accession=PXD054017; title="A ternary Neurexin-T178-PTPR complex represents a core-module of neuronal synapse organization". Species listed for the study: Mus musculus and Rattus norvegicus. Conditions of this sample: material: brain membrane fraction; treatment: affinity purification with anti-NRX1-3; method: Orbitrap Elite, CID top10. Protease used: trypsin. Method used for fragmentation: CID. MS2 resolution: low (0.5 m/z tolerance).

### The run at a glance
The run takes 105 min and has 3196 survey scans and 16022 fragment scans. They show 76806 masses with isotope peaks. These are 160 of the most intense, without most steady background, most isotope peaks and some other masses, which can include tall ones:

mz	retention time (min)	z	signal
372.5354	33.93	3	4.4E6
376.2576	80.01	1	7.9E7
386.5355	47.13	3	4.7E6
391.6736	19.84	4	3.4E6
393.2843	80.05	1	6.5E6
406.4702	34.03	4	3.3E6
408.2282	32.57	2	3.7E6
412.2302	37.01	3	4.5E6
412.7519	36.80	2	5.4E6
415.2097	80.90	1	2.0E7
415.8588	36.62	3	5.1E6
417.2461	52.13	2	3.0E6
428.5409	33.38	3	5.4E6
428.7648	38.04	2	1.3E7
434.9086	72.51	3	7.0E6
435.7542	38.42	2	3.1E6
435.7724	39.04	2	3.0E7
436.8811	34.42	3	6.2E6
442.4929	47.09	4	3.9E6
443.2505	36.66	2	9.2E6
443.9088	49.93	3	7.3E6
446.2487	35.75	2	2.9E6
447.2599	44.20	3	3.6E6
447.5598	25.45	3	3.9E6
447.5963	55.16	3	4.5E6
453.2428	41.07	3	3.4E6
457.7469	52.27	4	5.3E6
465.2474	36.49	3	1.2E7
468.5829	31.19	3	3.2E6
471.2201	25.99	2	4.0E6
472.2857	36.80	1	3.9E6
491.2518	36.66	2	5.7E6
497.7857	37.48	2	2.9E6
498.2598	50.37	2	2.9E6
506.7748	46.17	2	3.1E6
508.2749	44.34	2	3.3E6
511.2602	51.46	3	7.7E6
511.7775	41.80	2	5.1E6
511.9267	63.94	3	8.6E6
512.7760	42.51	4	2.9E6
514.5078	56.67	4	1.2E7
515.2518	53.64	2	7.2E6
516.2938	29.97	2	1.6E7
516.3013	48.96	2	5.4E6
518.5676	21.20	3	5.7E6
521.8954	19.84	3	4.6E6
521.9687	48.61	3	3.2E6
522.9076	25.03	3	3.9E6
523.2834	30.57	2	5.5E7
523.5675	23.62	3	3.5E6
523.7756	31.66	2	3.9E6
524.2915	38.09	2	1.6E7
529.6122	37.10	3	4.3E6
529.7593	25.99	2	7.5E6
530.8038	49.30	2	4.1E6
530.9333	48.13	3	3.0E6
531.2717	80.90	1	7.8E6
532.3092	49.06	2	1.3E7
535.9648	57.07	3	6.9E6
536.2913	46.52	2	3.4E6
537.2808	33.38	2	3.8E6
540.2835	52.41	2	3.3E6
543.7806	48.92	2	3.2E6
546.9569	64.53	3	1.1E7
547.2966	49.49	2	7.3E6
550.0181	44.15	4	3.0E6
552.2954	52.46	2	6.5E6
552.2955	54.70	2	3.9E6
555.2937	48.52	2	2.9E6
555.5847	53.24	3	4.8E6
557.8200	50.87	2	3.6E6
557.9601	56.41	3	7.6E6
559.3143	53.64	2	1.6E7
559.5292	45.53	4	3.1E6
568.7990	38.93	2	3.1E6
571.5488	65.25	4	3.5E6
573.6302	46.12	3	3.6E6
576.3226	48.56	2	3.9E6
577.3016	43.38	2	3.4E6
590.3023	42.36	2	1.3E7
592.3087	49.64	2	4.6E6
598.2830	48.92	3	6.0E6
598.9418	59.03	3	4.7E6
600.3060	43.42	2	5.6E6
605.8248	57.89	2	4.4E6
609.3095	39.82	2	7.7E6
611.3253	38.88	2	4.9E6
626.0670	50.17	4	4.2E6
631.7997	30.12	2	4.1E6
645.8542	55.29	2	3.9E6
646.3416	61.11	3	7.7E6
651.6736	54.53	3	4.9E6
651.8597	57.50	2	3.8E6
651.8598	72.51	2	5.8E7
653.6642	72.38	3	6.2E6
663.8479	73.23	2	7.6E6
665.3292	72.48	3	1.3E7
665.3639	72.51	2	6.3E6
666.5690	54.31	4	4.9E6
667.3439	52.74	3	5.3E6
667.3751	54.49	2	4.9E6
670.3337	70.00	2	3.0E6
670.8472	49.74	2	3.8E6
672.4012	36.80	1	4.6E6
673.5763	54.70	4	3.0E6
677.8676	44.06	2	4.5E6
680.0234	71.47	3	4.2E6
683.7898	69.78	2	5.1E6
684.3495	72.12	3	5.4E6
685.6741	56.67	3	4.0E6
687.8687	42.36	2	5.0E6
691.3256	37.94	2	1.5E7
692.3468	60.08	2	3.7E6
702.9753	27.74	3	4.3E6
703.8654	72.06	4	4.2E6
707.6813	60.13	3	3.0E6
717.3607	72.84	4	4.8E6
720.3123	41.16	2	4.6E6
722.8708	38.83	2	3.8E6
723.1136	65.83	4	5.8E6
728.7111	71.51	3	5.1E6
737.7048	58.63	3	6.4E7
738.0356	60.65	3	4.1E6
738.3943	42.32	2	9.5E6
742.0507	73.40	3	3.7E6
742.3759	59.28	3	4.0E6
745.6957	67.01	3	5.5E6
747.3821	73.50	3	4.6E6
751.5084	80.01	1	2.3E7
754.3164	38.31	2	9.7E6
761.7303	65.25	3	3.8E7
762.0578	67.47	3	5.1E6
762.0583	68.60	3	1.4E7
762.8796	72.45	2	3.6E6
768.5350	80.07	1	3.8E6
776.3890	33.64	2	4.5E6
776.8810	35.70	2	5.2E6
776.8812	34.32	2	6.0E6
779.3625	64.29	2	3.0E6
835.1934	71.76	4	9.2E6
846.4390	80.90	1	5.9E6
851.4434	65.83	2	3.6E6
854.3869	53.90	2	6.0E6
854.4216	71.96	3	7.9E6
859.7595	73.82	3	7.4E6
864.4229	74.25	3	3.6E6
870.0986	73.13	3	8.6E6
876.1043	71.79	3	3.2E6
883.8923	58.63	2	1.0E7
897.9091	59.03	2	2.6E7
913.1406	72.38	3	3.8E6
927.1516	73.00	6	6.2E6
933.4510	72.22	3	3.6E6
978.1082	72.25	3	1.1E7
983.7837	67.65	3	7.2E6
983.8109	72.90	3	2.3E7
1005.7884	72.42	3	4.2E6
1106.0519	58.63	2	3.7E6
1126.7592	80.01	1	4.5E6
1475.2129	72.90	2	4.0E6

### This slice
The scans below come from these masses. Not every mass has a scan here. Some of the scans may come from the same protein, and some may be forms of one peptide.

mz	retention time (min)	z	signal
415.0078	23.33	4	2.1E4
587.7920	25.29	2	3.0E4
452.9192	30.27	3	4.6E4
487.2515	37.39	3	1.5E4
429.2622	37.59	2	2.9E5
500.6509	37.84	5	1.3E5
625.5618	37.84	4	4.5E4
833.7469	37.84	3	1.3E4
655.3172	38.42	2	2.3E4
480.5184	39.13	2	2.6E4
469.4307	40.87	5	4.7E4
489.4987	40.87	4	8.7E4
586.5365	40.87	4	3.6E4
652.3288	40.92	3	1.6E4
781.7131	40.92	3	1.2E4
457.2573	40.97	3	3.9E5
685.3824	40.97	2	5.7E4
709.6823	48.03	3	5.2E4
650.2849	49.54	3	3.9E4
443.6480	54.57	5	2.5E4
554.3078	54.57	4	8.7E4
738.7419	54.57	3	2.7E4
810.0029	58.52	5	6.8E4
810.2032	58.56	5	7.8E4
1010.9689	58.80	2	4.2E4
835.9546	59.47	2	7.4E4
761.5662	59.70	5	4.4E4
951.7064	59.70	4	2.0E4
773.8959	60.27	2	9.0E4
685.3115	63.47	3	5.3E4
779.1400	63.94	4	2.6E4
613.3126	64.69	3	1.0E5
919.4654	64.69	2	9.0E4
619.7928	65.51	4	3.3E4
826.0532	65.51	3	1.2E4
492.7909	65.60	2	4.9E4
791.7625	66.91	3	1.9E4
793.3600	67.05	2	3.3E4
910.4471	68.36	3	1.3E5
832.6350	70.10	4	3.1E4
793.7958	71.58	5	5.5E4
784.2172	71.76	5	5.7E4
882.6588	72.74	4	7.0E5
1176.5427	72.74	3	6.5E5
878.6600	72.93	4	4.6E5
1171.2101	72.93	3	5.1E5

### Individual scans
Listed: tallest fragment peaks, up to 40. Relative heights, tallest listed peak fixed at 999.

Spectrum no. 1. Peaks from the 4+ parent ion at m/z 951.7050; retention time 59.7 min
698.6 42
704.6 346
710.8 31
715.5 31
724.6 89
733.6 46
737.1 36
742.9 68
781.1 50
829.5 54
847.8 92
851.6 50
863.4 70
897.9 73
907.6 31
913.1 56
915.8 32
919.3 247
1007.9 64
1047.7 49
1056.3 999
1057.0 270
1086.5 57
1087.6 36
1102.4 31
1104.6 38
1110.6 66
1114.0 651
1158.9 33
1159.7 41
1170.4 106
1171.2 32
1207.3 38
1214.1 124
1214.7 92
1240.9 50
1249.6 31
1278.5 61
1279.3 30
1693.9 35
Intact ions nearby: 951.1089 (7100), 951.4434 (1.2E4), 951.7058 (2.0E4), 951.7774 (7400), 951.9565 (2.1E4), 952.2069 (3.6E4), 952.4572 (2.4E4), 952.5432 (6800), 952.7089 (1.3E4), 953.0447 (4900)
Peptide: ANDSLKLSQEYESIDPGQQFTWEHSNLEANKPK
Confidence in the match: probable
Not ruled out: n/a
Annotated peaks: 1056.3 [y_18++], 704.6 [y_18+++], 742.9 [y_19+++], 1170.4 [y_20++], 829.5 [b_8+], 1086.5 [b_10+], 733.6 [b_13++], 1693.9 [b_15+], 847.8 [b_15++], 1104.6 [y_19-H2O++], 724.6 [b_13-H2O++ or b_7-H2O+], 1214.1 [y_21++ or b_32-H2O+++], 1087.6 [b_10+ M+1]

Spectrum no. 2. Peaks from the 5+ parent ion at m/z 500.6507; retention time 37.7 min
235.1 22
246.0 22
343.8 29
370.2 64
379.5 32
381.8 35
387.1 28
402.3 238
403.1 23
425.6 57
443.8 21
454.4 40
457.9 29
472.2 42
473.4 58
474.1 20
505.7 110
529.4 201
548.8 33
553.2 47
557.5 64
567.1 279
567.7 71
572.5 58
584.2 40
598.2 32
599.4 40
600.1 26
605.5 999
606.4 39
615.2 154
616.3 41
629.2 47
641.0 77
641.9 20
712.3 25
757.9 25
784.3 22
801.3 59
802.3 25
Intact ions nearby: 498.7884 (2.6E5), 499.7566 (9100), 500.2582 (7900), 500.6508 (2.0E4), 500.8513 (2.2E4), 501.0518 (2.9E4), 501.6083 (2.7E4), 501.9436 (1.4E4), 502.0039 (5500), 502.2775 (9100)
Peptide: C[Carbamidomethyl]LLNNADLAPHHPKDPVEM[Oxidation]RR
Confidence in the match: secure
Not ruled out: n/a
Annotated peaks: 402.3 [y_6++], 641.0 [y_10++], 757.9 [y_12++], 505.7 [y_12+++], 529.4 [y_13+++], 567.1 [y_14+++], 605.5 [y_15+++], 387.1 [b_3+], 615.2 [b_5+], 801.3 [b_7+], 616.3 [b_5+ M+1], 802.3 [b_7+ M+1]

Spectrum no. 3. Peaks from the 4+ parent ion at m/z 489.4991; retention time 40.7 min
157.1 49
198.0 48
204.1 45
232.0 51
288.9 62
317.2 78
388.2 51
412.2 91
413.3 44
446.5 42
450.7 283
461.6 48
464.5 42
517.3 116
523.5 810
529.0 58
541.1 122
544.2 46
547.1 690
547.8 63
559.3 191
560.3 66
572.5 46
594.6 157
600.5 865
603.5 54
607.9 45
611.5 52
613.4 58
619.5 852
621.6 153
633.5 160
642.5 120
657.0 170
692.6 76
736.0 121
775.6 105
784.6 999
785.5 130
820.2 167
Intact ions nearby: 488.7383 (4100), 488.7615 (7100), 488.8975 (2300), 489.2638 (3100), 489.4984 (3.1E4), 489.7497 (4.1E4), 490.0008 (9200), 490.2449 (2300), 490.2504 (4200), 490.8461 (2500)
Peptide: VGC[Carbamidomethyl]APSAAGKGPETLFAGHK
Confidence in the match: secure
Not ruled out: n/a
Annotated peaks: 412.2 [y_4+], 559.3 [y_5+], 529.0 [y_10++], 621.6 [y_12++], 657.0 [y_13++], 692.6 [y_14++], 736.0 [y_15++], 784.6 [y_16++], 523.5 [y_16+++], 820.2 [y_17++], 547.1 [y_17+++], 600.5 [y_18+++], 619.5 [y_19+++], 157.1 [b_2+], 317.2 [b_3+], 388.2 [b_4+], 450.7 [b_10++], 642.5 [b_14++], 775.6 [y_16-H2O++], 633.5 [b_14-H2O++], 560.3 [y_5+ M+1]

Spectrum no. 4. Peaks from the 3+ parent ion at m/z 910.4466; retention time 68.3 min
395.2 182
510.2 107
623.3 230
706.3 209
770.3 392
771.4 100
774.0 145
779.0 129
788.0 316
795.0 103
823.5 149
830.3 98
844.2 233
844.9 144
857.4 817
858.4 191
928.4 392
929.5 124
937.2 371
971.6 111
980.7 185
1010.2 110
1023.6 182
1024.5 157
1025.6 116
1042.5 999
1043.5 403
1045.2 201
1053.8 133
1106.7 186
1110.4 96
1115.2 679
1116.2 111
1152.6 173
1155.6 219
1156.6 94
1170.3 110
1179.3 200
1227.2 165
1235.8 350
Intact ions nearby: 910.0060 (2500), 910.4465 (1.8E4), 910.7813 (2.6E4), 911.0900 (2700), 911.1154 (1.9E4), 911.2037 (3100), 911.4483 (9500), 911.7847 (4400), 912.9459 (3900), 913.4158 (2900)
Peptide: VC[Carbamidomethyl]LQPIRGVEGSDYINASFIDGYR
Confidence in the match: uncertain
Not ruled out: VC[Carbamidomethyl]LQPIRGVEGSDYINASFLDGYR - uncertain
The I/L forms fit the peaks equally well.
Annotated peaks (top candidate): 395.2 [y_3+], 510.2 [y_4+], 623.3 [y_5+], 770.3 [y_6+], 857.4 [y_7+], 928.4 [y_8+], 1042.5 [y_9+], 1155.6 [y_10+], 1010.2 [y_18++], 1115.2 [y_20++], 1179.3 [y_21++], 1235.8 [y_22++], 1023.6 [b_9+], 1152.6 [b_10+], 706.3 [b_13++], 788.0 [b_14++], 937.2 [b_17++], 980.7 [b_18++], 1110.4 [b_20++], 1170.3 [y_21-H2O++], 779.0 [b_14-H2O++], 971.6 [b_18-H2O++], 1045.2 [b_19-H2O++], 844.9 [b_15++ or y_15-H2O++], 771.4 [y_6+ M+1], 858.4 [y_7+ M+1], 929.5 [y_8+ M+1], 1043.5 [y_9+ M+1], 1156.6 [y_10+ M+1]

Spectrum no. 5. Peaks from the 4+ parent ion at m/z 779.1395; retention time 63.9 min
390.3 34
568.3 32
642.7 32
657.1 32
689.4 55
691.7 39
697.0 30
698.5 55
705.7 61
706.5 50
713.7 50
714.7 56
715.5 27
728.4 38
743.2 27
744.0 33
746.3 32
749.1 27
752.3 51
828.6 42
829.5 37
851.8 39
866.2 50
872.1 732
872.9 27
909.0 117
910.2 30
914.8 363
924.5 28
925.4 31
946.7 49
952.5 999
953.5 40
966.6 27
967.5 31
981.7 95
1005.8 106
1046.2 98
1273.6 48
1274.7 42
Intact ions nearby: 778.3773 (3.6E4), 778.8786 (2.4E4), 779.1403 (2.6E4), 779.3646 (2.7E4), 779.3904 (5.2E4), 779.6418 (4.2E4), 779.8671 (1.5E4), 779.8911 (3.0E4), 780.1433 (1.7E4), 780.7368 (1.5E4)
Peptide: VC[Carbamidomethyl]LQPIRGVEGSDYINASFIDGYRQQK
Confidence in the match: uncertain
Not ruled out: VC[Carbamidomethyl]LQPIRGVEGSDYINASFLDGYRQQK - uncertain
The I/L forms fit the peaks equally well.
Annotated peaks (top candidate): 390.3 [y_6++], 657.1 [y_11++], 981.7 [y_17++], 1046.2 [y_18++], 872.1 [y_23+++], 914.8 [y_24+++], 952.5 [y_25+++], 1005.8 [y_26+++], 924.5 [b_8+]

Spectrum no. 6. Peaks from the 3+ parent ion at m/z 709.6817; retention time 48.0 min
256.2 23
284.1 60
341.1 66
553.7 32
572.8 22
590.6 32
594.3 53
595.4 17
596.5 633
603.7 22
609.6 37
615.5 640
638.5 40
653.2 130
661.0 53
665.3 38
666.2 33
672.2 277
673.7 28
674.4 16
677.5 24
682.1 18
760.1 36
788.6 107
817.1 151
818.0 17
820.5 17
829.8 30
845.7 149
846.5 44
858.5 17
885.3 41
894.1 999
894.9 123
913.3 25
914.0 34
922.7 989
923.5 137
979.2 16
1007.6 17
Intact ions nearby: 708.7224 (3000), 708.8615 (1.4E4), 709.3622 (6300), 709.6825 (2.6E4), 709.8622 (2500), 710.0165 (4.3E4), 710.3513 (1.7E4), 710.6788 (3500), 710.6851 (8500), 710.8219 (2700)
Peptide: [Acetyl]-AGLGPGGGDSEGGPRPLFC[Carbamidomethyl]RK
Confidence in the match: secure
Not ruled out: n/a
Annotated peaks: 820.5 [y_6+], 594.3 [y_10++], 788.6 [y_14++], 817.1 [y_15++], 845.7 [y_16++], 894.1 [y_17++], 596.5 [y_17+++], 922.7 [y_18++], 615.5 [y_18+++], 653.2 [y_19+++], 672.2 [y_20+++], 284.1 [b_3+], 341.1 [b_4+], 256.2 [a_3+]

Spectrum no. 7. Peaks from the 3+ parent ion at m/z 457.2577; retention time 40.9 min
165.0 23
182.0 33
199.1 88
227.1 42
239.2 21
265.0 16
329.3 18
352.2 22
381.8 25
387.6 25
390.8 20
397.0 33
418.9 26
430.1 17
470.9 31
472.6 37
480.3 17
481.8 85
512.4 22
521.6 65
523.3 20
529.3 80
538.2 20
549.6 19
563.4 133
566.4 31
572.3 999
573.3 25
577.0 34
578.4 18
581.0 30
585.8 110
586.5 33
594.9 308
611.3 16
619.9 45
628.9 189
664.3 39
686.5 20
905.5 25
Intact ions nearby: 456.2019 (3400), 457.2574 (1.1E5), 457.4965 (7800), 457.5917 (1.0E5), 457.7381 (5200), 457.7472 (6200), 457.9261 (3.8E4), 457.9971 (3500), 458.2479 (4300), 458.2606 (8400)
Peptide: LITHLKPHTFY
Confidence in the match: secure
Not ruled out: n/a
Annotated peaks: 182.0 [y_1+], 664.3 [y_5+], 905.5 [y_7+], 572.3 [y_9++], 628.9 [y_10++], 227.1 [b_2+], 578.4 [b_5+], 470.9 [b_8++], 594.9 [b_10++], 563.4 [y_9-H2O++], 585.8 [b_10-H2O++], 199.1 [a_2+]

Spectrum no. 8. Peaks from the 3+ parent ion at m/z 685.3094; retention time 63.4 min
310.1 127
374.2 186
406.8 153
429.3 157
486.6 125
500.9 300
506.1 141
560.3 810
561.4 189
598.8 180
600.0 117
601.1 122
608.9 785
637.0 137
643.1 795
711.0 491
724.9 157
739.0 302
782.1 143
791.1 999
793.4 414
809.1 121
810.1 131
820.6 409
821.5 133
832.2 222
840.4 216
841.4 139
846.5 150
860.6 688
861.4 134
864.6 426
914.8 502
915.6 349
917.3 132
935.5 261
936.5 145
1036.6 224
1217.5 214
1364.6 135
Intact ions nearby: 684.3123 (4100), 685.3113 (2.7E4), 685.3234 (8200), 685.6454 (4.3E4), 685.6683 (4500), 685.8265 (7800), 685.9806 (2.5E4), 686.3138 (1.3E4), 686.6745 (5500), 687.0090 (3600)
Peptide: QPTFC[Carbamidomethyl]SHC[Carbamidomethyl]TDFIWGIGK
Confidence in the match: secure
Not ruled out: n/a
Annotated peaks: 374.2 [y_4+], 560.3 [y_5+], 820.6 [y_7+], 935.5 [y_8+], 1036.6 [y_9+], 598.8 [y_10++], 711.0 [y_12++], 791.1 [y_13++], 864.6 [y_14++], 914.8 [y_15++], 310.1 [b_3-NH3+], 840.4 [b_7-H2O+], 500.9 [b_8-H2O++], 608.9 [b_10-H2O++], 739.0 [b_12-H2O++], 860.6 [b_14-H2O++], 561.4 [y_5+ M+1], 821.5 [y_7+ M+1], 841.4 [b_7-H2O+ M+1], 936.5 [y_8+ M+1]

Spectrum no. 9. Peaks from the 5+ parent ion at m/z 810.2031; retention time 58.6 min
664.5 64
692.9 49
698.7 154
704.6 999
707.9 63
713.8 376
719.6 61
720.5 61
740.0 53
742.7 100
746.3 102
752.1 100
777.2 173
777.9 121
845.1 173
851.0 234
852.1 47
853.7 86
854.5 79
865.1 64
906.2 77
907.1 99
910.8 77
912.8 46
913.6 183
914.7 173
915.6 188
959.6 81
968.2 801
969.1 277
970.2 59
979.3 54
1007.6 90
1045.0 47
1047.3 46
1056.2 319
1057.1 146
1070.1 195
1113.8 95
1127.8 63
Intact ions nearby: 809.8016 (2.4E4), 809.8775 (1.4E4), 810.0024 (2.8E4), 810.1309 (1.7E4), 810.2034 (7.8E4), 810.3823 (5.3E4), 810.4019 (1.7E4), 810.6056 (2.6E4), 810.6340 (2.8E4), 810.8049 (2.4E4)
Peptide: LKANDSLKLSQEYESIDPGQQFTWEHSNLEANKPK selected as M+2
Confidence in the match: probable
Not ruled out: n/a
Annotated peaks: 913.6 [y_8+], 851.0 [y_14++], 1056.2 [y_18++], 704.6 [y_18+++], 1113.8 [y_19++], 907.1 [y_23+++], 664.5 [b_12++], 968.2 [b_17++], 1007.6 [y_17++ or b_18-H2O++]

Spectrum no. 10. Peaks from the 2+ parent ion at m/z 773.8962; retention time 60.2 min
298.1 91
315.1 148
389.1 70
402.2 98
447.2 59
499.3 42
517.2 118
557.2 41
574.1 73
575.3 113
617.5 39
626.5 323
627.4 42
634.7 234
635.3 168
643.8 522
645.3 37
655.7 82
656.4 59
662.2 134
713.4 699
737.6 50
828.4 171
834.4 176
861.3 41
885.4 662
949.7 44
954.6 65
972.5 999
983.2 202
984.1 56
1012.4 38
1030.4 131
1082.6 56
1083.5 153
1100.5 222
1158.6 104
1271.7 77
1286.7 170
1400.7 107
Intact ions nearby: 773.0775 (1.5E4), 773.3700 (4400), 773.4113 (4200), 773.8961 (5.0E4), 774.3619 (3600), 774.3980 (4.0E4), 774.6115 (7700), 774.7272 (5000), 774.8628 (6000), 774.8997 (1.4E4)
Peptide: FIWQSGDPVQLEK
Confidence in the match: secure
Not ruled out: n/a
Annotated peaks: 389.1 [y_3+], 517.2 [y_4+], 713.4 [y_6+], 828.4 [y_7+], 885.4 [y_8+], 972.5 [y_9+], 1100.5 [y_10+], 1286.7 [y_11+], 643.8 [y_11++], 447.2 [b_3+], 575.3 [b_4+], 662.2 [b_5+], 834.4 [b_7+], 1030.4 [b_9+], 1158.6 [b_10+], 1271.7 [b_11+], 1400.7 [b_12+], 499.3 [y_4-H2O+], 954.6 [y_9-H2O+], 1082.6 [y_10-H2O+], 1083.5 [y_10-NH3+], 557.2 [b_4-H2O+], 645.3 [b_5-NH3+], 1012.4 [b_9-H2O+]

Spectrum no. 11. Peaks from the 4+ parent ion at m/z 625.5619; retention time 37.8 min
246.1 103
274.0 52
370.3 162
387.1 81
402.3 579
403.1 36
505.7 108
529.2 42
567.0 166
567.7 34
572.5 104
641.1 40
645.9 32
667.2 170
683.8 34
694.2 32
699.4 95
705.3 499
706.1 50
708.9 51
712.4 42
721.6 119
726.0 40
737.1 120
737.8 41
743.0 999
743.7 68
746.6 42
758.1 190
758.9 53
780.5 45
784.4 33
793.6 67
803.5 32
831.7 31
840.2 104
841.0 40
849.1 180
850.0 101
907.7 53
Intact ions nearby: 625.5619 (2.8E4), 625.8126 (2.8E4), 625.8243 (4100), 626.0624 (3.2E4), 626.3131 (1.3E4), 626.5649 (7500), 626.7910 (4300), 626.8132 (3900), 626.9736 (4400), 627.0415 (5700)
Same neutral mass as scan 2, in a different charge state and at about the same time. Recurring here: that scan's b_3+, y_6++, y_10++, y_12++, y_12+++ and y_14+++.
Peptide: C[Carbamidomethyl]LLNNADLAPHHPKDPVEM[Oxidation]RR
Confidence in the match: secure
Not ruled out: n/a
Annotated peaks: 803.5 [y_6+], 402.3 [y_6++], 572.5 [y_9++], 641.1 [y_10++], 758.1 [y_12++], 505.7 [y_12+++], 793.6 [y_13++], 567.0 [y_14+++], 907.7 [y_15++], 667.2 [y_17+++], 705.3 [y_18+++], 743.0 [y_19+++], 274.0 [b_2+], 387.1 [b_3+], 849.1 [b_15++], 246.1 [a_2+]

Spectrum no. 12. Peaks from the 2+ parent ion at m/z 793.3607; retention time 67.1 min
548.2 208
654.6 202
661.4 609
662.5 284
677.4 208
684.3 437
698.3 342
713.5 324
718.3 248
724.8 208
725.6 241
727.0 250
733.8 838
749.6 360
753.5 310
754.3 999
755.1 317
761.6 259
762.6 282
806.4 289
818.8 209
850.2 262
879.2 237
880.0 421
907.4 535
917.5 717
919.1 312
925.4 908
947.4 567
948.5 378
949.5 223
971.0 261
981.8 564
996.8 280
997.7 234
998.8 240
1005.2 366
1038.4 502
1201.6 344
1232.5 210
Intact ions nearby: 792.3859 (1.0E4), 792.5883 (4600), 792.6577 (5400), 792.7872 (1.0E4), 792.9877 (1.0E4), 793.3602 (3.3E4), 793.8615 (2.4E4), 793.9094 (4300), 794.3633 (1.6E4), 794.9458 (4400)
Peptide: AALEYLGS[Formyl]FDHYAT
Confidence in the match: probable
Not ruled out: n/a
Annotated peaks: 753.5 [y_6+], 925.4 [y_8+], 1038.4 [y_9+], 1201.6 [y_10+], 548.2 [b_5+], 661.4 [b_6+], 718.3 [b_7+], 1232.5 [b_11+], 662.5 [b_6+ M+1]

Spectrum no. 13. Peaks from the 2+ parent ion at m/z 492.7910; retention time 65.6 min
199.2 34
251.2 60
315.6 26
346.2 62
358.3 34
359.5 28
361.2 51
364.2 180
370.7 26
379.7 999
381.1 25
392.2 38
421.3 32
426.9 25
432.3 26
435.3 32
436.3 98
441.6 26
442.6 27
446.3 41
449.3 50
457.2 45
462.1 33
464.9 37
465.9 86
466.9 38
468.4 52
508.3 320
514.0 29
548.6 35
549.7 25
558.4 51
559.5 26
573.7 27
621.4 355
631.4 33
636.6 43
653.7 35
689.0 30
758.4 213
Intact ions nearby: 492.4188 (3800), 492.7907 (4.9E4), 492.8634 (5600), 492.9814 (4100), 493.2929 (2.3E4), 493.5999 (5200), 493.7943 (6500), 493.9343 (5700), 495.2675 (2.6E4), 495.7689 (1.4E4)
Peptide: HLLLFWR
Confidence in the match: probable
Not ruled out: n/a
Annotated peaks: 361.2 [y_2+], 508.3 [y_3+], 621.4 [y_4+], 251.2 [b_2+], 364.2 [b_3+], 346.2 [b_3-H2O+], 449.3 [a_4+]

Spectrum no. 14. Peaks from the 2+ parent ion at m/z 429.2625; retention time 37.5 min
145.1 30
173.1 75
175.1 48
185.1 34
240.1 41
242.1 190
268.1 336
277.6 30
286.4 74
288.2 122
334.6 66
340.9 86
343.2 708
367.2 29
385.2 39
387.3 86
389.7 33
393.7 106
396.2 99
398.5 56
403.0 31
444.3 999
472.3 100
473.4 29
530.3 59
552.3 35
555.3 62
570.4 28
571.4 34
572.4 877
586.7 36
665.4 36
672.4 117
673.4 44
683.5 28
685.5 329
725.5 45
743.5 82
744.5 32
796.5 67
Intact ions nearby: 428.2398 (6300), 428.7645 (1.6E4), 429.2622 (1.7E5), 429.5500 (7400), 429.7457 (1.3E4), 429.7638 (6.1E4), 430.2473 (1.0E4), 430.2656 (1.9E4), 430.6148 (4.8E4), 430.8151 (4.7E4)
Peptide: ATIQGVLR
Confidence in the match: probable
Not ruled out: n/a
Annotated peaks: 175.1 [y_1+], 288.2 [y_2+], 387.3 [y_3+], 444.3 [y_4+], 572.4 [y_5+], 685.5 [y_6+], 343.2 [y_6++], 393.7 [y_7++], 173.1 [b_2+], 570.4 [b_6+], 683.5 [b_7+], 555.3 [y_5-NH3+], 268.1 [b_3-H2O+], 396.2 [b_4-H2O+], 552.3 [b_6-H2O+], 665.4 [b_7-H2O+], 145.1 [a_2+]

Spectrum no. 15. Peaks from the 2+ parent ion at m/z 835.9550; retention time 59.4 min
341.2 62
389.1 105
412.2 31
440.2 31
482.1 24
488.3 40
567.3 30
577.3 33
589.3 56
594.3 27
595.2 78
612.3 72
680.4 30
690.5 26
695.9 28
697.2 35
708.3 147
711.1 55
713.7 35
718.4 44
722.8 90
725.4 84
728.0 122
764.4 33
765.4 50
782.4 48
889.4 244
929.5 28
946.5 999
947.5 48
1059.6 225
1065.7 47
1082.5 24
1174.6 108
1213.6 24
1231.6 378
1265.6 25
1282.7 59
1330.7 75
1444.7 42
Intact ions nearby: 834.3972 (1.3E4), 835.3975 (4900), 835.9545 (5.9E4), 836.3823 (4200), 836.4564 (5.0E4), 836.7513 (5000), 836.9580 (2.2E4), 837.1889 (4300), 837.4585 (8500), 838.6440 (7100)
Peptide: not identified

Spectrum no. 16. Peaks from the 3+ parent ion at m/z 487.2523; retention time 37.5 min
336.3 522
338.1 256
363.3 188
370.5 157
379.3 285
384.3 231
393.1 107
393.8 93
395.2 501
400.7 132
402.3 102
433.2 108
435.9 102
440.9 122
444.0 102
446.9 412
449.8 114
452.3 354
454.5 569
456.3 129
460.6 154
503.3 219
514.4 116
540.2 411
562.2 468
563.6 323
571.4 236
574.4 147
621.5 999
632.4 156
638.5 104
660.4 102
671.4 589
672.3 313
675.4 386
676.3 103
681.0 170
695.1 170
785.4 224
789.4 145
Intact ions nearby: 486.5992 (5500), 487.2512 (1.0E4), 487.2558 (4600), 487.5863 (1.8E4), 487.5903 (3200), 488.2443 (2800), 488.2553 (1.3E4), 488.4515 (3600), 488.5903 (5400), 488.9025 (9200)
Peptide: AM[Oxidation]DVKLDPALQDK
Confidence in the match: secure
Not ruled out: n/a
Annotated peaks: 503.3 [y_4+], 574.4 [y_5+], 671.4 [y_6+], 336.3 [y_6++], 393.8 [y_7++], 514.4 [y_9++], 563.6 [y_10++], 621.5 [y_11++], 695.1 [y_12++], 433.2 [b_4+], 789.4 [b_7+], 395.2 [b_7++], 444.0 [b_8++], 672.3 [y_6+ M+1]

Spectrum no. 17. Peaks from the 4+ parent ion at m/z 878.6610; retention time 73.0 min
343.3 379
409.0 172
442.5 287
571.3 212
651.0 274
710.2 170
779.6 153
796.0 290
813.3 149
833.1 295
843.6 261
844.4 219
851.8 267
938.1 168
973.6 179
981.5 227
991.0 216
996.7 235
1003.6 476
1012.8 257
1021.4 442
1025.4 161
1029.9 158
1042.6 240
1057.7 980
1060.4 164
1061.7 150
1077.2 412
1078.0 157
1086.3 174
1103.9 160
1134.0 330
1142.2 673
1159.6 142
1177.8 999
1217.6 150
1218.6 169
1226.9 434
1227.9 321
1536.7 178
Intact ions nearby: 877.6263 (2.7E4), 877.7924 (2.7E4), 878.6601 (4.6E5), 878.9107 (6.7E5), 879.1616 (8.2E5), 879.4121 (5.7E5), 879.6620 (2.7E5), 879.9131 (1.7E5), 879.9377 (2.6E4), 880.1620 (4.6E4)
Peptide: NYMVQTEDQYGFIHEALLEAVGC[Carbamidomethyl]GNTEVPAR
Confidence in the match: probable
Not ruled out: n/a
Annotated peaks: 343.3 [y_3+], 442.5 [y_4+], 571.3 [y_5+], 843.6 [y_8+], 1003.6 [y_9+], 1060.4 [y_10+], 1159.6 [y_11+], 409.0 [b_3+], 981.5 [b_8+], 1077.2 [b_18++], 1226.9 [b_21++], 1042.6 [y_10-H2O+], 1217.6 [b_21-H2O++]

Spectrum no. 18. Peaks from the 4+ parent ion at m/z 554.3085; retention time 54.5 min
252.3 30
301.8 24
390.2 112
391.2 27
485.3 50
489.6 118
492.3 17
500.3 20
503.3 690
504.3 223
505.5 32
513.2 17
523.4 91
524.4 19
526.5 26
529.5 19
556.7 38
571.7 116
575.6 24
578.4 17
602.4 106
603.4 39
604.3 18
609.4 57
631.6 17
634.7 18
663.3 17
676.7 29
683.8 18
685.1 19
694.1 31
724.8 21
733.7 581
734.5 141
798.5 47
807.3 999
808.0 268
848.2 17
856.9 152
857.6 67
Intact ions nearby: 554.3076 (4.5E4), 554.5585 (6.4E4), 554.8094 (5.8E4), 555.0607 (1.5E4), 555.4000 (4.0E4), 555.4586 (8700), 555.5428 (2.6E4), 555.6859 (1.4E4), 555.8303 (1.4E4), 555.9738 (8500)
Peptide: LITHLKPHTFYNFVLTNR
Confidence in the match: probable
Not ruled out: n/a
Annotated peaks: 390.2 [y_3+], 503.3 [y_4+], 252.3 [y_4++], 602.4 [y_5+], 301.8 [y_5++], 676.7 [b_11++], 733.7 [b_12++], 489.6 [b_12+++], 807.3 [b_13++], 856.9 [b_14++], 571.7 [b_14+++], 485.3 [y_4-H2O+], 391.2 [y_3+ M+1], 504.3 [y_4+ M+1], 603.4 [y_5+ M+1]

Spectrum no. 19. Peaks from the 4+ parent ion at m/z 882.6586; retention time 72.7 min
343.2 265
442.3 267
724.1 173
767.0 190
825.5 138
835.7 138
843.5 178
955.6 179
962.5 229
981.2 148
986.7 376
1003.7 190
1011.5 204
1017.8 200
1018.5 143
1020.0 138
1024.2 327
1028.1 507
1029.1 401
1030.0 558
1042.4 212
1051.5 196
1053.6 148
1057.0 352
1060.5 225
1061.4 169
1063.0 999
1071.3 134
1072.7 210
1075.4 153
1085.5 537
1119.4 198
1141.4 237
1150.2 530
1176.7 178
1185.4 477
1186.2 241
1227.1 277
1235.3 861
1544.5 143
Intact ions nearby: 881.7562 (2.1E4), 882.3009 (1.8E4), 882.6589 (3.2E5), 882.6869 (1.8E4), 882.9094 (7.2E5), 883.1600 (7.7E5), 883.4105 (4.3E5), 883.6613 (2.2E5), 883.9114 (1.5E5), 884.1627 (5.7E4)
Against scan 17, the neutral mass is about 15.99 Da heavier. Shared peaks include that scan's y_3+, y_4+, y_8+, y_9+ and y_10+. Moved by the same mass, divided by the ion's charge: that scan's b_18++ to 1085.5.
Peptide: NYM[Oxidation]VQTEDQYGFIHEALLEAVGC[Carbamidomethyl]GNTEVPAR
Confidence in the match: probable
Not ruled out: n/a
Annotated peaks: 343.2 [y_3+], 442.3 [y_4+], 843.5 [y_8+], 1003.7 [y_9+], 1060.5 [y_10+], 1018.5 [y_19++], 1085.5 [b_18++], 1185.4 [b_20++], 825.5 [y_8-H2O+], 1042.4 [y_10-H2O+], 1061.4 [y_10+ M+1]

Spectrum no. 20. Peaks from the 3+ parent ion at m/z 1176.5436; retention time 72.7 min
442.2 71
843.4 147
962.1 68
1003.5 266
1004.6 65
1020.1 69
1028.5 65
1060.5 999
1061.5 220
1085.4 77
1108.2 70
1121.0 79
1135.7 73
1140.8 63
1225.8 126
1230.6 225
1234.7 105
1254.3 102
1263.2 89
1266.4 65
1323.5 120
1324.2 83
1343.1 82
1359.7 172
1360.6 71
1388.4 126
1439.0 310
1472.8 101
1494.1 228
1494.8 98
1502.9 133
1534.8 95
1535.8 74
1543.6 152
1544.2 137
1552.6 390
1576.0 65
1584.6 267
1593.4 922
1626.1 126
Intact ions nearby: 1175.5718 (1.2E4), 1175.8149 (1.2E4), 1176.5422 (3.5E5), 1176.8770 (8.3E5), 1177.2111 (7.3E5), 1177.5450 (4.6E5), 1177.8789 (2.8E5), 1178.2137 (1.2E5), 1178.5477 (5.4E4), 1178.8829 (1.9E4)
The same neutral mass as scan 19, at another charge and at about the same time. Recurring here: that scan's b_18++, y_8+, y_9+ and y_10+.
Peptide: NYM[Oxidation]VQTEDQYGFIHEALLEAVGC[Carbamidomethyl]GNTEVPAR
Confidence in the match: secure
Not ruled out: n/a
Annotated peaks: 843.4 [y_8+], 1003.5 [y_9+], 1060.5 [y_10+], 1230.6 [y_12+], 1359.7 [y_13+], 1472.8 [y_14+], 962.1 [y_18++], 1121.0 [y_21++], 1266.4 [y_23++], 1323.5 [y_24++], 1388.4 [y_25++], 1439.0 [y_26++], 1502.9 [y_27++], 1552.6 [y_28++], 1626.1 [y_29++], 1028.5 [b_17++], 1085.4 [b_18++], 1234.7 [b_21++], 1263.2 [b_22++], 1343.1 [b_23++], 1593.4 [b_28++], 1140.8 [b_19-H2O++], 1225.8 [b_21-H2O++], 1254.3 [b_22-H2O++], 1534.8 [b_27-H2O++], 1543.6 [b_27++ or y_28-H2O++], 1004.6 [y_9+ M+1], 1061.5 [y_10+ M+1], 1360.6 [y_13+ M+1]

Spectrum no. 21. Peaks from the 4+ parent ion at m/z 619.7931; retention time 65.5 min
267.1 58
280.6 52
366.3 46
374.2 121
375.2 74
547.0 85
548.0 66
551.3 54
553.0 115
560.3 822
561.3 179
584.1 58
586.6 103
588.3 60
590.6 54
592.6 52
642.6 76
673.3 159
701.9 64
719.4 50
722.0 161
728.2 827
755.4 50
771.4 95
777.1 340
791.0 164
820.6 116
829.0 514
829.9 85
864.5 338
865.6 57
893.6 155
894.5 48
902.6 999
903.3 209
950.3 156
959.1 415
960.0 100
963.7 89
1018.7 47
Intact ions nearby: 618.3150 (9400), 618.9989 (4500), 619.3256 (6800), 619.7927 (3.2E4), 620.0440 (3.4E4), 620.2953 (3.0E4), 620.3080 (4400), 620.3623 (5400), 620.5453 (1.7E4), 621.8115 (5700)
Relative to scan 8, this peptide measures about 422.24 Da heavier. Recurring here: that scan's y_4+, y_5+, y_7+, y_13++ and y_14++.
Peptide: FFKQPTFC[Carbamidomethyl]SHC[Carbamidomethyl]TDFIWGIGK
Confidence in the match: secure
Not ruled out: n/a
Annotated peaks: 374.2 [y_4+], 560.3 [y_5+], 280.6 [y_5++], 673.3 [y_6+], 820.6 [y_7+], 791.0 [y_13++], 864.5 [y_14++], 963.7 [y_16++], 728.2 [y_18+++], 777.1 [y_19+++], 551.3 [b_4+], 771.4 [b_12++], 829.0 [b_13++], 553.0 [b_13+++], 902.6 [b_14++], 959.1 [b_15++], 893.6 [b_14-H2O++], 267.1 [a_2+], 950.3 [b_15-H2O++ or b_15-NH3++], 561.3 [y_5+ M+1]

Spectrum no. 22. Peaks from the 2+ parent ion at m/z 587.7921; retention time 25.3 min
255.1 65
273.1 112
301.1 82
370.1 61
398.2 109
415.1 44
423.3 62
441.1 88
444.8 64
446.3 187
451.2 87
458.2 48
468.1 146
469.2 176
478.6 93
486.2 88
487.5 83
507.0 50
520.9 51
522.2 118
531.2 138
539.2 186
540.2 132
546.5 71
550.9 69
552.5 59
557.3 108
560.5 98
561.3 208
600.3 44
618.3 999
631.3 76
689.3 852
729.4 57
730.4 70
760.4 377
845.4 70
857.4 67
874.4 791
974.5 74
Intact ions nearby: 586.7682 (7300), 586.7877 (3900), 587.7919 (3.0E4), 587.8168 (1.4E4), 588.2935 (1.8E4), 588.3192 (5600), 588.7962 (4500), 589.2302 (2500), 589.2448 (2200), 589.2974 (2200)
Peptide: GSGVNAAGDGTIR
Confidence in the match: secure
Not ruled out: n/a
Annotated peaks: 446.3 [y_4+], 561.3 [y_5+], 618.3 [y_6+], 689.3 [y_7+], 760.4 [y_8+], 874.4 [y_9+], 487.5 [y_10++], 301.1 [b_4+], 415.1 [b_5+], 486.2 [b_6+], 557.3 [b_7+], 729.4 [b_9+], 600.3 [y_6-H2O+], 857.4 [y_9-NH3+], 398.2 [b_5-NH3+], 468.1 [b_6-H2O+], 469.2 [b_6-NH3+], 539.2 [b_7-H2O+], 273.1 [a_4+], 458.2 [a_6+]

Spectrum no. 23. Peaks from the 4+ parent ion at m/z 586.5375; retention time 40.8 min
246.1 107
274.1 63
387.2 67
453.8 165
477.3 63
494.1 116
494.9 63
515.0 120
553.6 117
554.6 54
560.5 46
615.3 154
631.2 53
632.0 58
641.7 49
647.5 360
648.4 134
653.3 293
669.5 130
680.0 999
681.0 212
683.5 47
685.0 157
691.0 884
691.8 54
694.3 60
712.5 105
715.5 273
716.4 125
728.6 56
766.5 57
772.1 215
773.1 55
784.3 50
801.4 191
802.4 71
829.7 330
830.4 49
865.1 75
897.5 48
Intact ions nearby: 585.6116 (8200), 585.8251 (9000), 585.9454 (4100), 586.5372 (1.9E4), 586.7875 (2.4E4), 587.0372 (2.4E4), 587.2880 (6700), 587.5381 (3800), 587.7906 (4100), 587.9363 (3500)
Compared with scan 2, this peptide measures about 156.10 Da lighter. Shared peaks include that scan's b_3+, b_5+ and b_7+. Moved by the same mass, divided by the ion's charge: scan 2's y_12++ to 680.0 (y_11++ here), y_12+++ to 453.8 (y_11+++ here), y_14+++ to 515.0 (y_13+++ here), y_15+++ to 553.6 (y_14+++ here).
Peptide: C[Carbamidomethyl]LLNNADLAPHHPKDPVEM[Oxidation]R
Confidence in the match: secure
Not ruled out: n/a
Annotated peaks: 647.5 [y_5+], 631.2 [y_10++], 680.0 [y_11++], 453.8 [y_11+++], 715.5 [y_12++], 772.1 [y_13++], 515.0 [y_13+++], 829.7 [y_14++], 553.6 [y_14+++], 865.1 [y_15++], 653.3 [y_17+++], 691.0 [y_18+++], 728.6 [y_19+++], 274.1 [b_2+], 387.2 [b_3+], 615.3 [b_5+], 801.4 [b_7+], 784.3 [b_7-NH3+], 246.1 [a_2+], 648.4 [y_5+ M+1], 802.4 [b_7+ M+1]

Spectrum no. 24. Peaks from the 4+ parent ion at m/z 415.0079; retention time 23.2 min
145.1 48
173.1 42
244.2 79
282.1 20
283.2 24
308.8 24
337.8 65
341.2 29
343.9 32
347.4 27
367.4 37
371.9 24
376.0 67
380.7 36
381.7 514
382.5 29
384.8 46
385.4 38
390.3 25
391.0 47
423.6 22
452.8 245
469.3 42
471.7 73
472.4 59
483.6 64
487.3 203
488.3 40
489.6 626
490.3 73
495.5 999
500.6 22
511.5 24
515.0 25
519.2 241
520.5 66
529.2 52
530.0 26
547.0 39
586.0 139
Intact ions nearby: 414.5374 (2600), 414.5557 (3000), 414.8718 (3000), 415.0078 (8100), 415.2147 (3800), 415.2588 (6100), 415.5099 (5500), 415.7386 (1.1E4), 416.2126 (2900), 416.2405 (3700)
Peptide: NKKPPPAKPVIPTAAK
Confidence in the match: secure
Not ruled out: n/a
Annotated peaks: 487.3 [y_5+], 586.0 [b_11++], 489.6 [y_10-H2O++], 488.3 [y_5+ M+1]

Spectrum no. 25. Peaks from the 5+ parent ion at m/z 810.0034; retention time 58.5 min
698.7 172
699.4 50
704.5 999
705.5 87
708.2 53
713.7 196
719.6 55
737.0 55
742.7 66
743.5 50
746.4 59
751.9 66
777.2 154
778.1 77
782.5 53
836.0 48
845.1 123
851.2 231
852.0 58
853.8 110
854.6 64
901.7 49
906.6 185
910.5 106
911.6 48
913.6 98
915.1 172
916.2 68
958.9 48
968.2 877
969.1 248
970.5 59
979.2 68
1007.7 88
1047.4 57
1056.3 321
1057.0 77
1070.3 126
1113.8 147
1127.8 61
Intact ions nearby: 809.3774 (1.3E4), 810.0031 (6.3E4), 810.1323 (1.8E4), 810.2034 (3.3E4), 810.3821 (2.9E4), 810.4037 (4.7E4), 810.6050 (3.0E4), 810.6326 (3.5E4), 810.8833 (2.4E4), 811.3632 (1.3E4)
Peptide: LKANDSLKLSQEYESIDPGQQFTWEHSNLEANKPK selected as M+1
Confidence in the match: probable
Not ruled out: n/a
Annotated peaks: 913.6 [y_8+], 851.2 [y_14++], 915.1 [y_15++], 1056.3 [y_18++], 704.5 [y_18+++], 1113.8 [y_19++], 910.5 [b_16++], 968.2 [b_17++], 1007.7 [y_17++ or b_18-H2O++]

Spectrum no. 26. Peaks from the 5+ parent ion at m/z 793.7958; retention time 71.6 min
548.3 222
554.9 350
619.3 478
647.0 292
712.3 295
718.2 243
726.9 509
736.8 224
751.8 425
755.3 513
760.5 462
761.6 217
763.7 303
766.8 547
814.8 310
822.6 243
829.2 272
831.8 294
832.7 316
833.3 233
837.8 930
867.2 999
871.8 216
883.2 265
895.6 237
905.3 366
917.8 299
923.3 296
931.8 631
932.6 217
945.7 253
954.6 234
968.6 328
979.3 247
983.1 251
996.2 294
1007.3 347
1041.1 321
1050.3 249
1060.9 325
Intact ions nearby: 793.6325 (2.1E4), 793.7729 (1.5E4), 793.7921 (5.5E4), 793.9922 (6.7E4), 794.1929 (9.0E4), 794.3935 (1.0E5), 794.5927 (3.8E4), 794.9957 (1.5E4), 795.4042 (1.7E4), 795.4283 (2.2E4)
Peptide: EHSNEHVTESVADLLALEEPVDYKQSVLNVAGETGGK
Confidence in the match: probable
Not ruled out: n/a
Annotated peaks: 548.3 [y_6+], 619.3 [y_7+], 832.7 [y_9+], 883.2 [y_17++], 931.8 [y_18++], 996.2 [y_19++], 1060.9 [y_20++], 833.3 [b_7+], 867.2 [b_16++], 718.2 [y_8+ or b_13++], 945.7 [y_10+ or b_25+++]

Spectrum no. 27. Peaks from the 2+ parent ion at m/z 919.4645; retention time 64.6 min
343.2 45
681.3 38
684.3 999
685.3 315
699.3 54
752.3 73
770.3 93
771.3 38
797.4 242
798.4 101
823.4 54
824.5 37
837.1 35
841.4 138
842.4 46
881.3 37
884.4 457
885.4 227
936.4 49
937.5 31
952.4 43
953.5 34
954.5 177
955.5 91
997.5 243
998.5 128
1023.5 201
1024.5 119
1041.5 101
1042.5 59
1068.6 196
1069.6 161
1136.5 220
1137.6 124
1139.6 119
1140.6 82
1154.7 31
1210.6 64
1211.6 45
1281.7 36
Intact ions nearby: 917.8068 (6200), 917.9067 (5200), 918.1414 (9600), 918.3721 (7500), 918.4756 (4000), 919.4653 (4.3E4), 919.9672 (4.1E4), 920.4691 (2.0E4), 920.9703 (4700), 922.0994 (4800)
Peptide: AGLGEEAAAALSIPEDAPR
Confidence in the match: secure
Not ruled out: n/a
Annotated peaks: 343.2 [y_3+], 684.3 [y_6+], 797.4 [y_7+], 884.4 [y_8+], 997.5 [y_9+], 1068.6 [y_10+], 1139.6 [y_11+], 1210.6 [y_12+], 1281.7 [y_13+], 699.3 [b_8+], 770.3 [b_9+], 841.4 [b_10+], 954.5 [b_11+], 1041.5 [b_12+], 1154.7 [b_13+], 681.3 [b_8-H2O+], 752.3 [b_9-H2O+], 823.4 [b_10-H2O+], 936.4 [b_11-H2O+], 1023.5 [b_12-H2O+], 1136.5 [b_13-H2O+], 685.3 [y_6+ M+1], 771.3 [b_9+ M+1], 798.4 [y_7+ M+1], 824.5 [b_10-H2O+ M+1], 842.4 [b_10+ M+1], 885.4 [y_8+ M+1], 955.5 [b_11+ M+1], 998.5 [y_9+ M+1], 1024.5 [b_12-H2O+ M+1], 1042.5 [b_12+ M+1], 1069.6 [y_10+ M+1], 1137.6 [b_13-H2O+ M+1], 1140.6 [y_11+ M+1], 1211.6 [y_12+ M+1]

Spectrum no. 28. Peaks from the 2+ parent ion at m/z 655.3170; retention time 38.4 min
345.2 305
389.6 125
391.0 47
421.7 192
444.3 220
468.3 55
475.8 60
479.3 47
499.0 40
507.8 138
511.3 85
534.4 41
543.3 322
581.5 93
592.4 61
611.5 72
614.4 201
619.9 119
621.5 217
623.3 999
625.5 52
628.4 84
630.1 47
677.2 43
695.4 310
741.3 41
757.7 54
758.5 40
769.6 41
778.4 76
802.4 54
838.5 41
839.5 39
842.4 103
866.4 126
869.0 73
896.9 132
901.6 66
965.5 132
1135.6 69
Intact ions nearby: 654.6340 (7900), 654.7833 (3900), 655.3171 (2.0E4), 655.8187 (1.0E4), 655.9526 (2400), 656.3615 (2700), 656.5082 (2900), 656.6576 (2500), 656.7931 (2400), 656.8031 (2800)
Peptide: [Gln->pyro-Glu]-QIAGDM[Oxidation]GGHVGIR
Confidence in the match: secure
Not ruled out: n/a
Annotated peaks: 345.2 [y_3+], 444.3 [y_4+], 581.5 [y_5+], 695.4 [y_7+], 842.4 [y_8+], 421.7 [y_8++], 479.3 [y_9++], 507.8 [y_10++], 543.3 [y_11++], 468.3 [b_5+], 866.4 [b_9+], 965.5 [b_10+], 1135.6 [b_12+], 621.5 [y_6-NH3+]

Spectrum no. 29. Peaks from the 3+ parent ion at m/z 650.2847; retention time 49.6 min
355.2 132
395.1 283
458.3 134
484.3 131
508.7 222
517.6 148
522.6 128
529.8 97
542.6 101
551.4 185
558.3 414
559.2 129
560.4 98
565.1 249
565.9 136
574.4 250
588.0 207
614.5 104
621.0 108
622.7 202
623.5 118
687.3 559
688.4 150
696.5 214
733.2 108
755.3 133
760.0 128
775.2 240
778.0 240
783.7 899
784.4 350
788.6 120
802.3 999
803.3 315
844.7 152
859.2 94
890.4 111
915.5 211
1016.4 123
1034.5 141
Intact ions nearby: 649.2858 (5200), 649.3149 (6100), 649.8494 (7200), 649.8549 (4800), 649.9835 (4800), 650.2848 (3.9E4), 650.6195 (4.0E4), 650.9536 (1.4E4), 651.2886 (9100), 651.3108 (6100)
Peptide: AHGAFYQDGSLDEYYGR
Confidence in the match: secure
Not ruled out: n/a
Annotated peaks: 395.1 [y_3+], 558.3 [y_4+], 687.3 [y_5+], 802.3 [y_6+], 915.5 [y_7+], 458.3 [y_7++], 588.0 [y_10++], 733.2 [y_12++], 484.3 [b_5+], 775.2 [b_7+], 890.4 [b_8+], 1034.5 [b_10+], 517.6 [b_10++], 574.4 [b_11++], 696.5 [b_13++], 778.0 [b_14++], 859.2 [b_15++], 1016.4 [b_10-H2O+], 508.7 [b_10-H2O++], 559.2 [y_4+ M+1], 688.4 [y_5+ M+1], 803.3 [y_6+ M+1]

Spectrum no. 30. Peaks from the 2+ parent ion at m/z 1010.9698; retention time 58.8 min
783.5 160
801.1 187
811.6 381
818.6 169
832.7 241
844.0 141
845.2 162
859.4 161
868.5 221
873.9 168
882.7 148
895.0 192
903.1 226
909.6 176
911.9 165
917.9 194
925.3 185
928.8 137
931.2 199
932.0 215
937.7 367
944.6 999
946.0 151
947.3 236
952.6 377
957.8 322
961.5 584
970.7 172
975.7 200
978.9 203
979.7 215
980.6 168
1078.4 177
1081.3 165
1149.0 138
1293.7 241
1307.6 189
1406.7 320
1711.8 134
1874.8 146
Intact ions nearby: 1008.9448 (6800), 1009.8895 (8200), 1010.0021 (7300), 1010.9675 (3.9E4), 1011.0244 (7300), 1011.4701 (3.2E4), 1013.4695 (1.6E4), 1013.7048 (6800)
Peptide: unidentified

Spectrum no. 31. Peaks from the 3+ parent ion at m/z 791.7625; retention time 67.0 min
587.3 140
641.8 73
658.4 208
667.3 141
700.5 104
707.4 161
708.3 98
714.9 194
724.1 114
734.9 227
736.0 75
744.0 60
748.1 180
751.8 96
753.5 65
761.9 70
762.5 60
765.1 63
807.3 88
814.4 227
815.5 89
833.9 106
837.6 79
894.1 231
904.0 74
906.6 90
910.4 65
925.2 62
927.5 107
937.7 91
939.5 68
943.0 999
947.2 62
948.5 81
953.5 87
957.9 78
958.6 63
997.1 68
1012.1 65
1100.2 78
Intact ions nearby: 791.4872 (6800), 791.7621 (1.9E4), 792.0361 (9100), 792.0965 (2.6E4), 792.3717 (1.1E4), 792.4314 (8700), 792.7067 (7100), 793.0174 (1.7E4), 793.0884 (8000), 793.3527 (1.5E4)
Peptide: SSVLLLDQM[Oxidation]KDSLINLQNGIR
Confidence in the match: probable
Not ruled out: n/a
Annotated peaks: 587.3 [y_5+], 700.5 [y_6+], 814.4 [y_7+], 927.5 [y_8+], 937.7 [y_16++], 667.3 [b_12++], 724.1 [b_13++], 837.6 [b_15++], 894.1 [b_16++], 957.9 [b_17++], 910.4 [y_8-NH3+], 658.4 [b_12-H2O++], 714.9 [b_13-H2O++], 815.5 [y_7+ M+1]

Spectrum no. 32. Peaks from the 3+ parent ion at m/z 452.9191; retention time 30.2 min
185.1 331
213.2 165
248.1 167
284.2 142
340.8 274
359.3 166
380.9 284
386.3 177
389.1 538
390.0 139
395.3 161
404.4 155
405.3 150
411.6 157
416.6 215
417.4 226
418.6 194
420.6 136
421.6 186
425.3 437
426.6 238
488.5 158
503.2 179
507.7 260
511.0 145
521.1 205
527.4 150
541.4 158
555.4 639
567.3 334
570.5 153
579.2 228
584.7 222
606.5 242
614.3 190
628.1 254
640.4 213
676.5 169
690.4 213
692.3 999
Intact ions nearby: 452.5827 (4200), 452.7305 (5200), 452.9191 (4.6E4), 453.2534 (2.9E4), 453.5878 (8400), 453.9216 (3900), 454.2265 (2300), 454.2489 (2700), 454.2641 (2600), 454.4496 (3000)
Peptide: unassigned

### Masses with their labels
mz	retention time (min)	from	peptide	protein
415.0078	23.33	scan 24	NKKPPPAKPVIPTAAK	Glrb
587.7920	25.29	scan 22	GSGVNAAGDGTIR	Tgm1
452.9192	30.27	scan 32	unknown	-
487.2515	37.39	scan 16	AM[Oxidation]DVKLDPALQDK	Glg1
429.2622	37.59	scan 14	ATIQGVLR	-
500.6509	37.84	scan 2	C[Carbamidomethyl]LLNNADLAPHHPKDPVEM[Oxidation]RR	Ptprs
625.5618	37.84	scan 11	C[Carbamidomethyl]LLNNADLAPHHPKDPVEM[Oxidation]RR	Ptprs
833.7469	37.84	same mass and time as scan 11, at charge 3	C[Carbamidomethyl]LLNNADLAPHHPKDPVEM[Oxidation]RR	Ptprs
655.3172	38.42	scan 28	[Gln->pyro-Glu]-QIAGDM[Oxidation]GGHVGIR	Tmem132a
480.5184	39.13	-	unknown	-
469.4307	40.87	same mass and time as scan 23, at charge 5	C[Carbamidomethyl]LLNNADLAPHHPKDPVEM[Oxidation]R	Ptprs
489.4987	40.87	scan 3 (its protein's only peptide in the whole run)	VGC[Carbamidomethyl]APSAAGKGPETLFAGHK	Nrxn2 (rests on one peptide)
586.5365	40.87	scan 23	C[Carbamidomethyl]LLNNADLAPHHPKDPVEM[Oxidation]R	Ptprs
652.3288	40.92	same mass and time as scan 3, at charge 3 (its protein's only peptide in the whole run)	VGC[Carbamidomethyl]APSAAGKGPETLFAGHK	Nrxn2 (rests on one peptide)
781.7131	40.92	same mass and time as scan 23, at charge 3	C[Carbamidomethyl]LLNNADLAPHHPKDPVEM[Oxidation]R	Ptprs
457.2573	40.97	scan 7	LITHLKPHTFY	Ptprs
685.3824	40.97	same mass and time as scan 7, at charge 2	LITHLKPHTFY	Ptprs
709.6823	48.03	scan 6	[Acetyl]-AGLGPGGGDSEGGPRPLFC[Carbamidomethyl]RK	Prkcg
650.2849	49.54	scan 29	AHGAFYQDGSLDEYYGR	Ildr2
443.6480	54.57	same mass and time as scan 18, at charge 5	LITHLKPHTFYNFVLTNR	Ptprs
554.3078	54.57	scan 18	LITHLKPHTFYNFVLTNR	Ptprs
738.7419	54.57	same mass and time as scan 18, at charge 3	LITHLKPHTFYNFVLTNR	Ptprs
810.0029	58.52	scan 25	LKANDSLKLSQEYESIDPGQQFTWEHSNLEANKPK selected as M+1	Ptprs
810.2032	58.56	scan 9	LKANDSLKLSQEYESIDPGQQFTWEHSNLEANKPK selected as M+2	Ptprs
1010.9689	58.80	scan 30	unknown	-
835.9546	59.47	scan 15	unknown	-
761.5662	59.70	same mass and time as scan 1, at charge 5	ANDSLKLSQEYESIDPGQQFTWEHSNLEANKPK	Ptprs
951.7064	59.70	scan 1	ANDSLKLSQEYESIDPGQQFTWEHSNLEANKPK	Ptprs
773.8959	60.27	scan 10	FIWQSGDPVQLEK	Glrb
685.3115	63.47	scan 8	QPTFC[Carbamidomethyl]SHC[Carbamidomethyl]TDFIWGIGK	Prkcg
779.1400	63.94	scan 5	VC[Carbamidomethyl]LQPIRGVEGSDYINASFIDGYRQQK (I or L uncertain)	Ptprs (or a close relative)
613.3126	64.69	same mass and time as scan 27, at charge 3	AGLGEEAAAALSIPEDAPR	Ptprs
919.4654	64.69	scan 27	AGLGEEAAAALSIPEDAPR	Ptprs
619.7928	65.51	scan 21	FFKQPTFC[Carbamidomethyl]SHC[Carbamidomethyl]TDFIWGIGK	Prkcg
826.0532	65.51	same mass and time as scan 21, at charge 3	FFKQPTFC[Carbamidomethyl]SHC[Carbamidomethyl]TDFIWGIGK	Prkcg
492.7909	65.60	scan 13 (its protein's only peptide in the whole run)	HLLLFWR	RCG36322 (A6IQ31) (rests on one peptide)
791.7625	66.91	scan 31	SSVLLLDQM[Oxidation]KDSLINLQNGIR	Gramd1b
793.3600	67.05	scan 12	AALEYLGS[Formyl]FDHYAT	Ptprs (or a close relative)
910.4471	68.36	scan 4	VC[Carbamidomethyl]LQPIRGVEGSDYINASFIDGYR (I or L uncertain)	Ptprs (or a close relative)
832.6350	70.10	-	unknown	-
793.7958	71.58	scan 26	EHSNEHVTESVADLLALEEPVDYKQSVLNVAGETGGK	Slc6a17
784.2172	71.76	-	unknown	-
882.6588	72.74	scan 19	NYM[Oxidation]VQTEDQYGFIHEALLEAVGC[Carbamidomethyl]GNTEVPAR	Ptprs
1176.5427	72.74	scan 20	NYM[Oxidation]VQTEDQYGFIHEALLEAVGC[Carbamidomethyl]GNTEVPAR	Ptprs
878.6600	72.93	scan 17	NYMVQTEDQYGFIHEALLEAVGC[Carbamidomethyl]GNTEVPAR	Ptprs
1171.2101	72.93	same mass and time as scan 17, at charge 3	NYMVQTEDQYGFIHEALLEAVGC[Carbamidomethyl]GNTEVPAR	Ptprs

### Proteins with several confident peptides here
- Scans 1, 2, 4, 5, 7, 9, 11, 12, 17, 18, 19, 20, 23, 25 and 27: 11 peptides of Receptor-type tyrosine-protein phosphatase S (Ptprs, B0V2N1). These scans cover residues 887-905, 1060-1077, 1298-1318, 1344-1378, 1588-1618, 1681-1707 and 1894-1907 of its 1907 residues. 3 of the peptides could also come from a close relative.
- Scans 6, 8 and 21: 3 peptides of Protein kinase C gamma type (Prkcg, P63318). These scans cover residues 2-22 and 42-61 of its 697 residues.
- Scans 10 and 24: 2 peptides of Glycine receptor subunit beta (Glrb, P48168). These scans cover residues 213-225 and 455-470 of its 496 residues.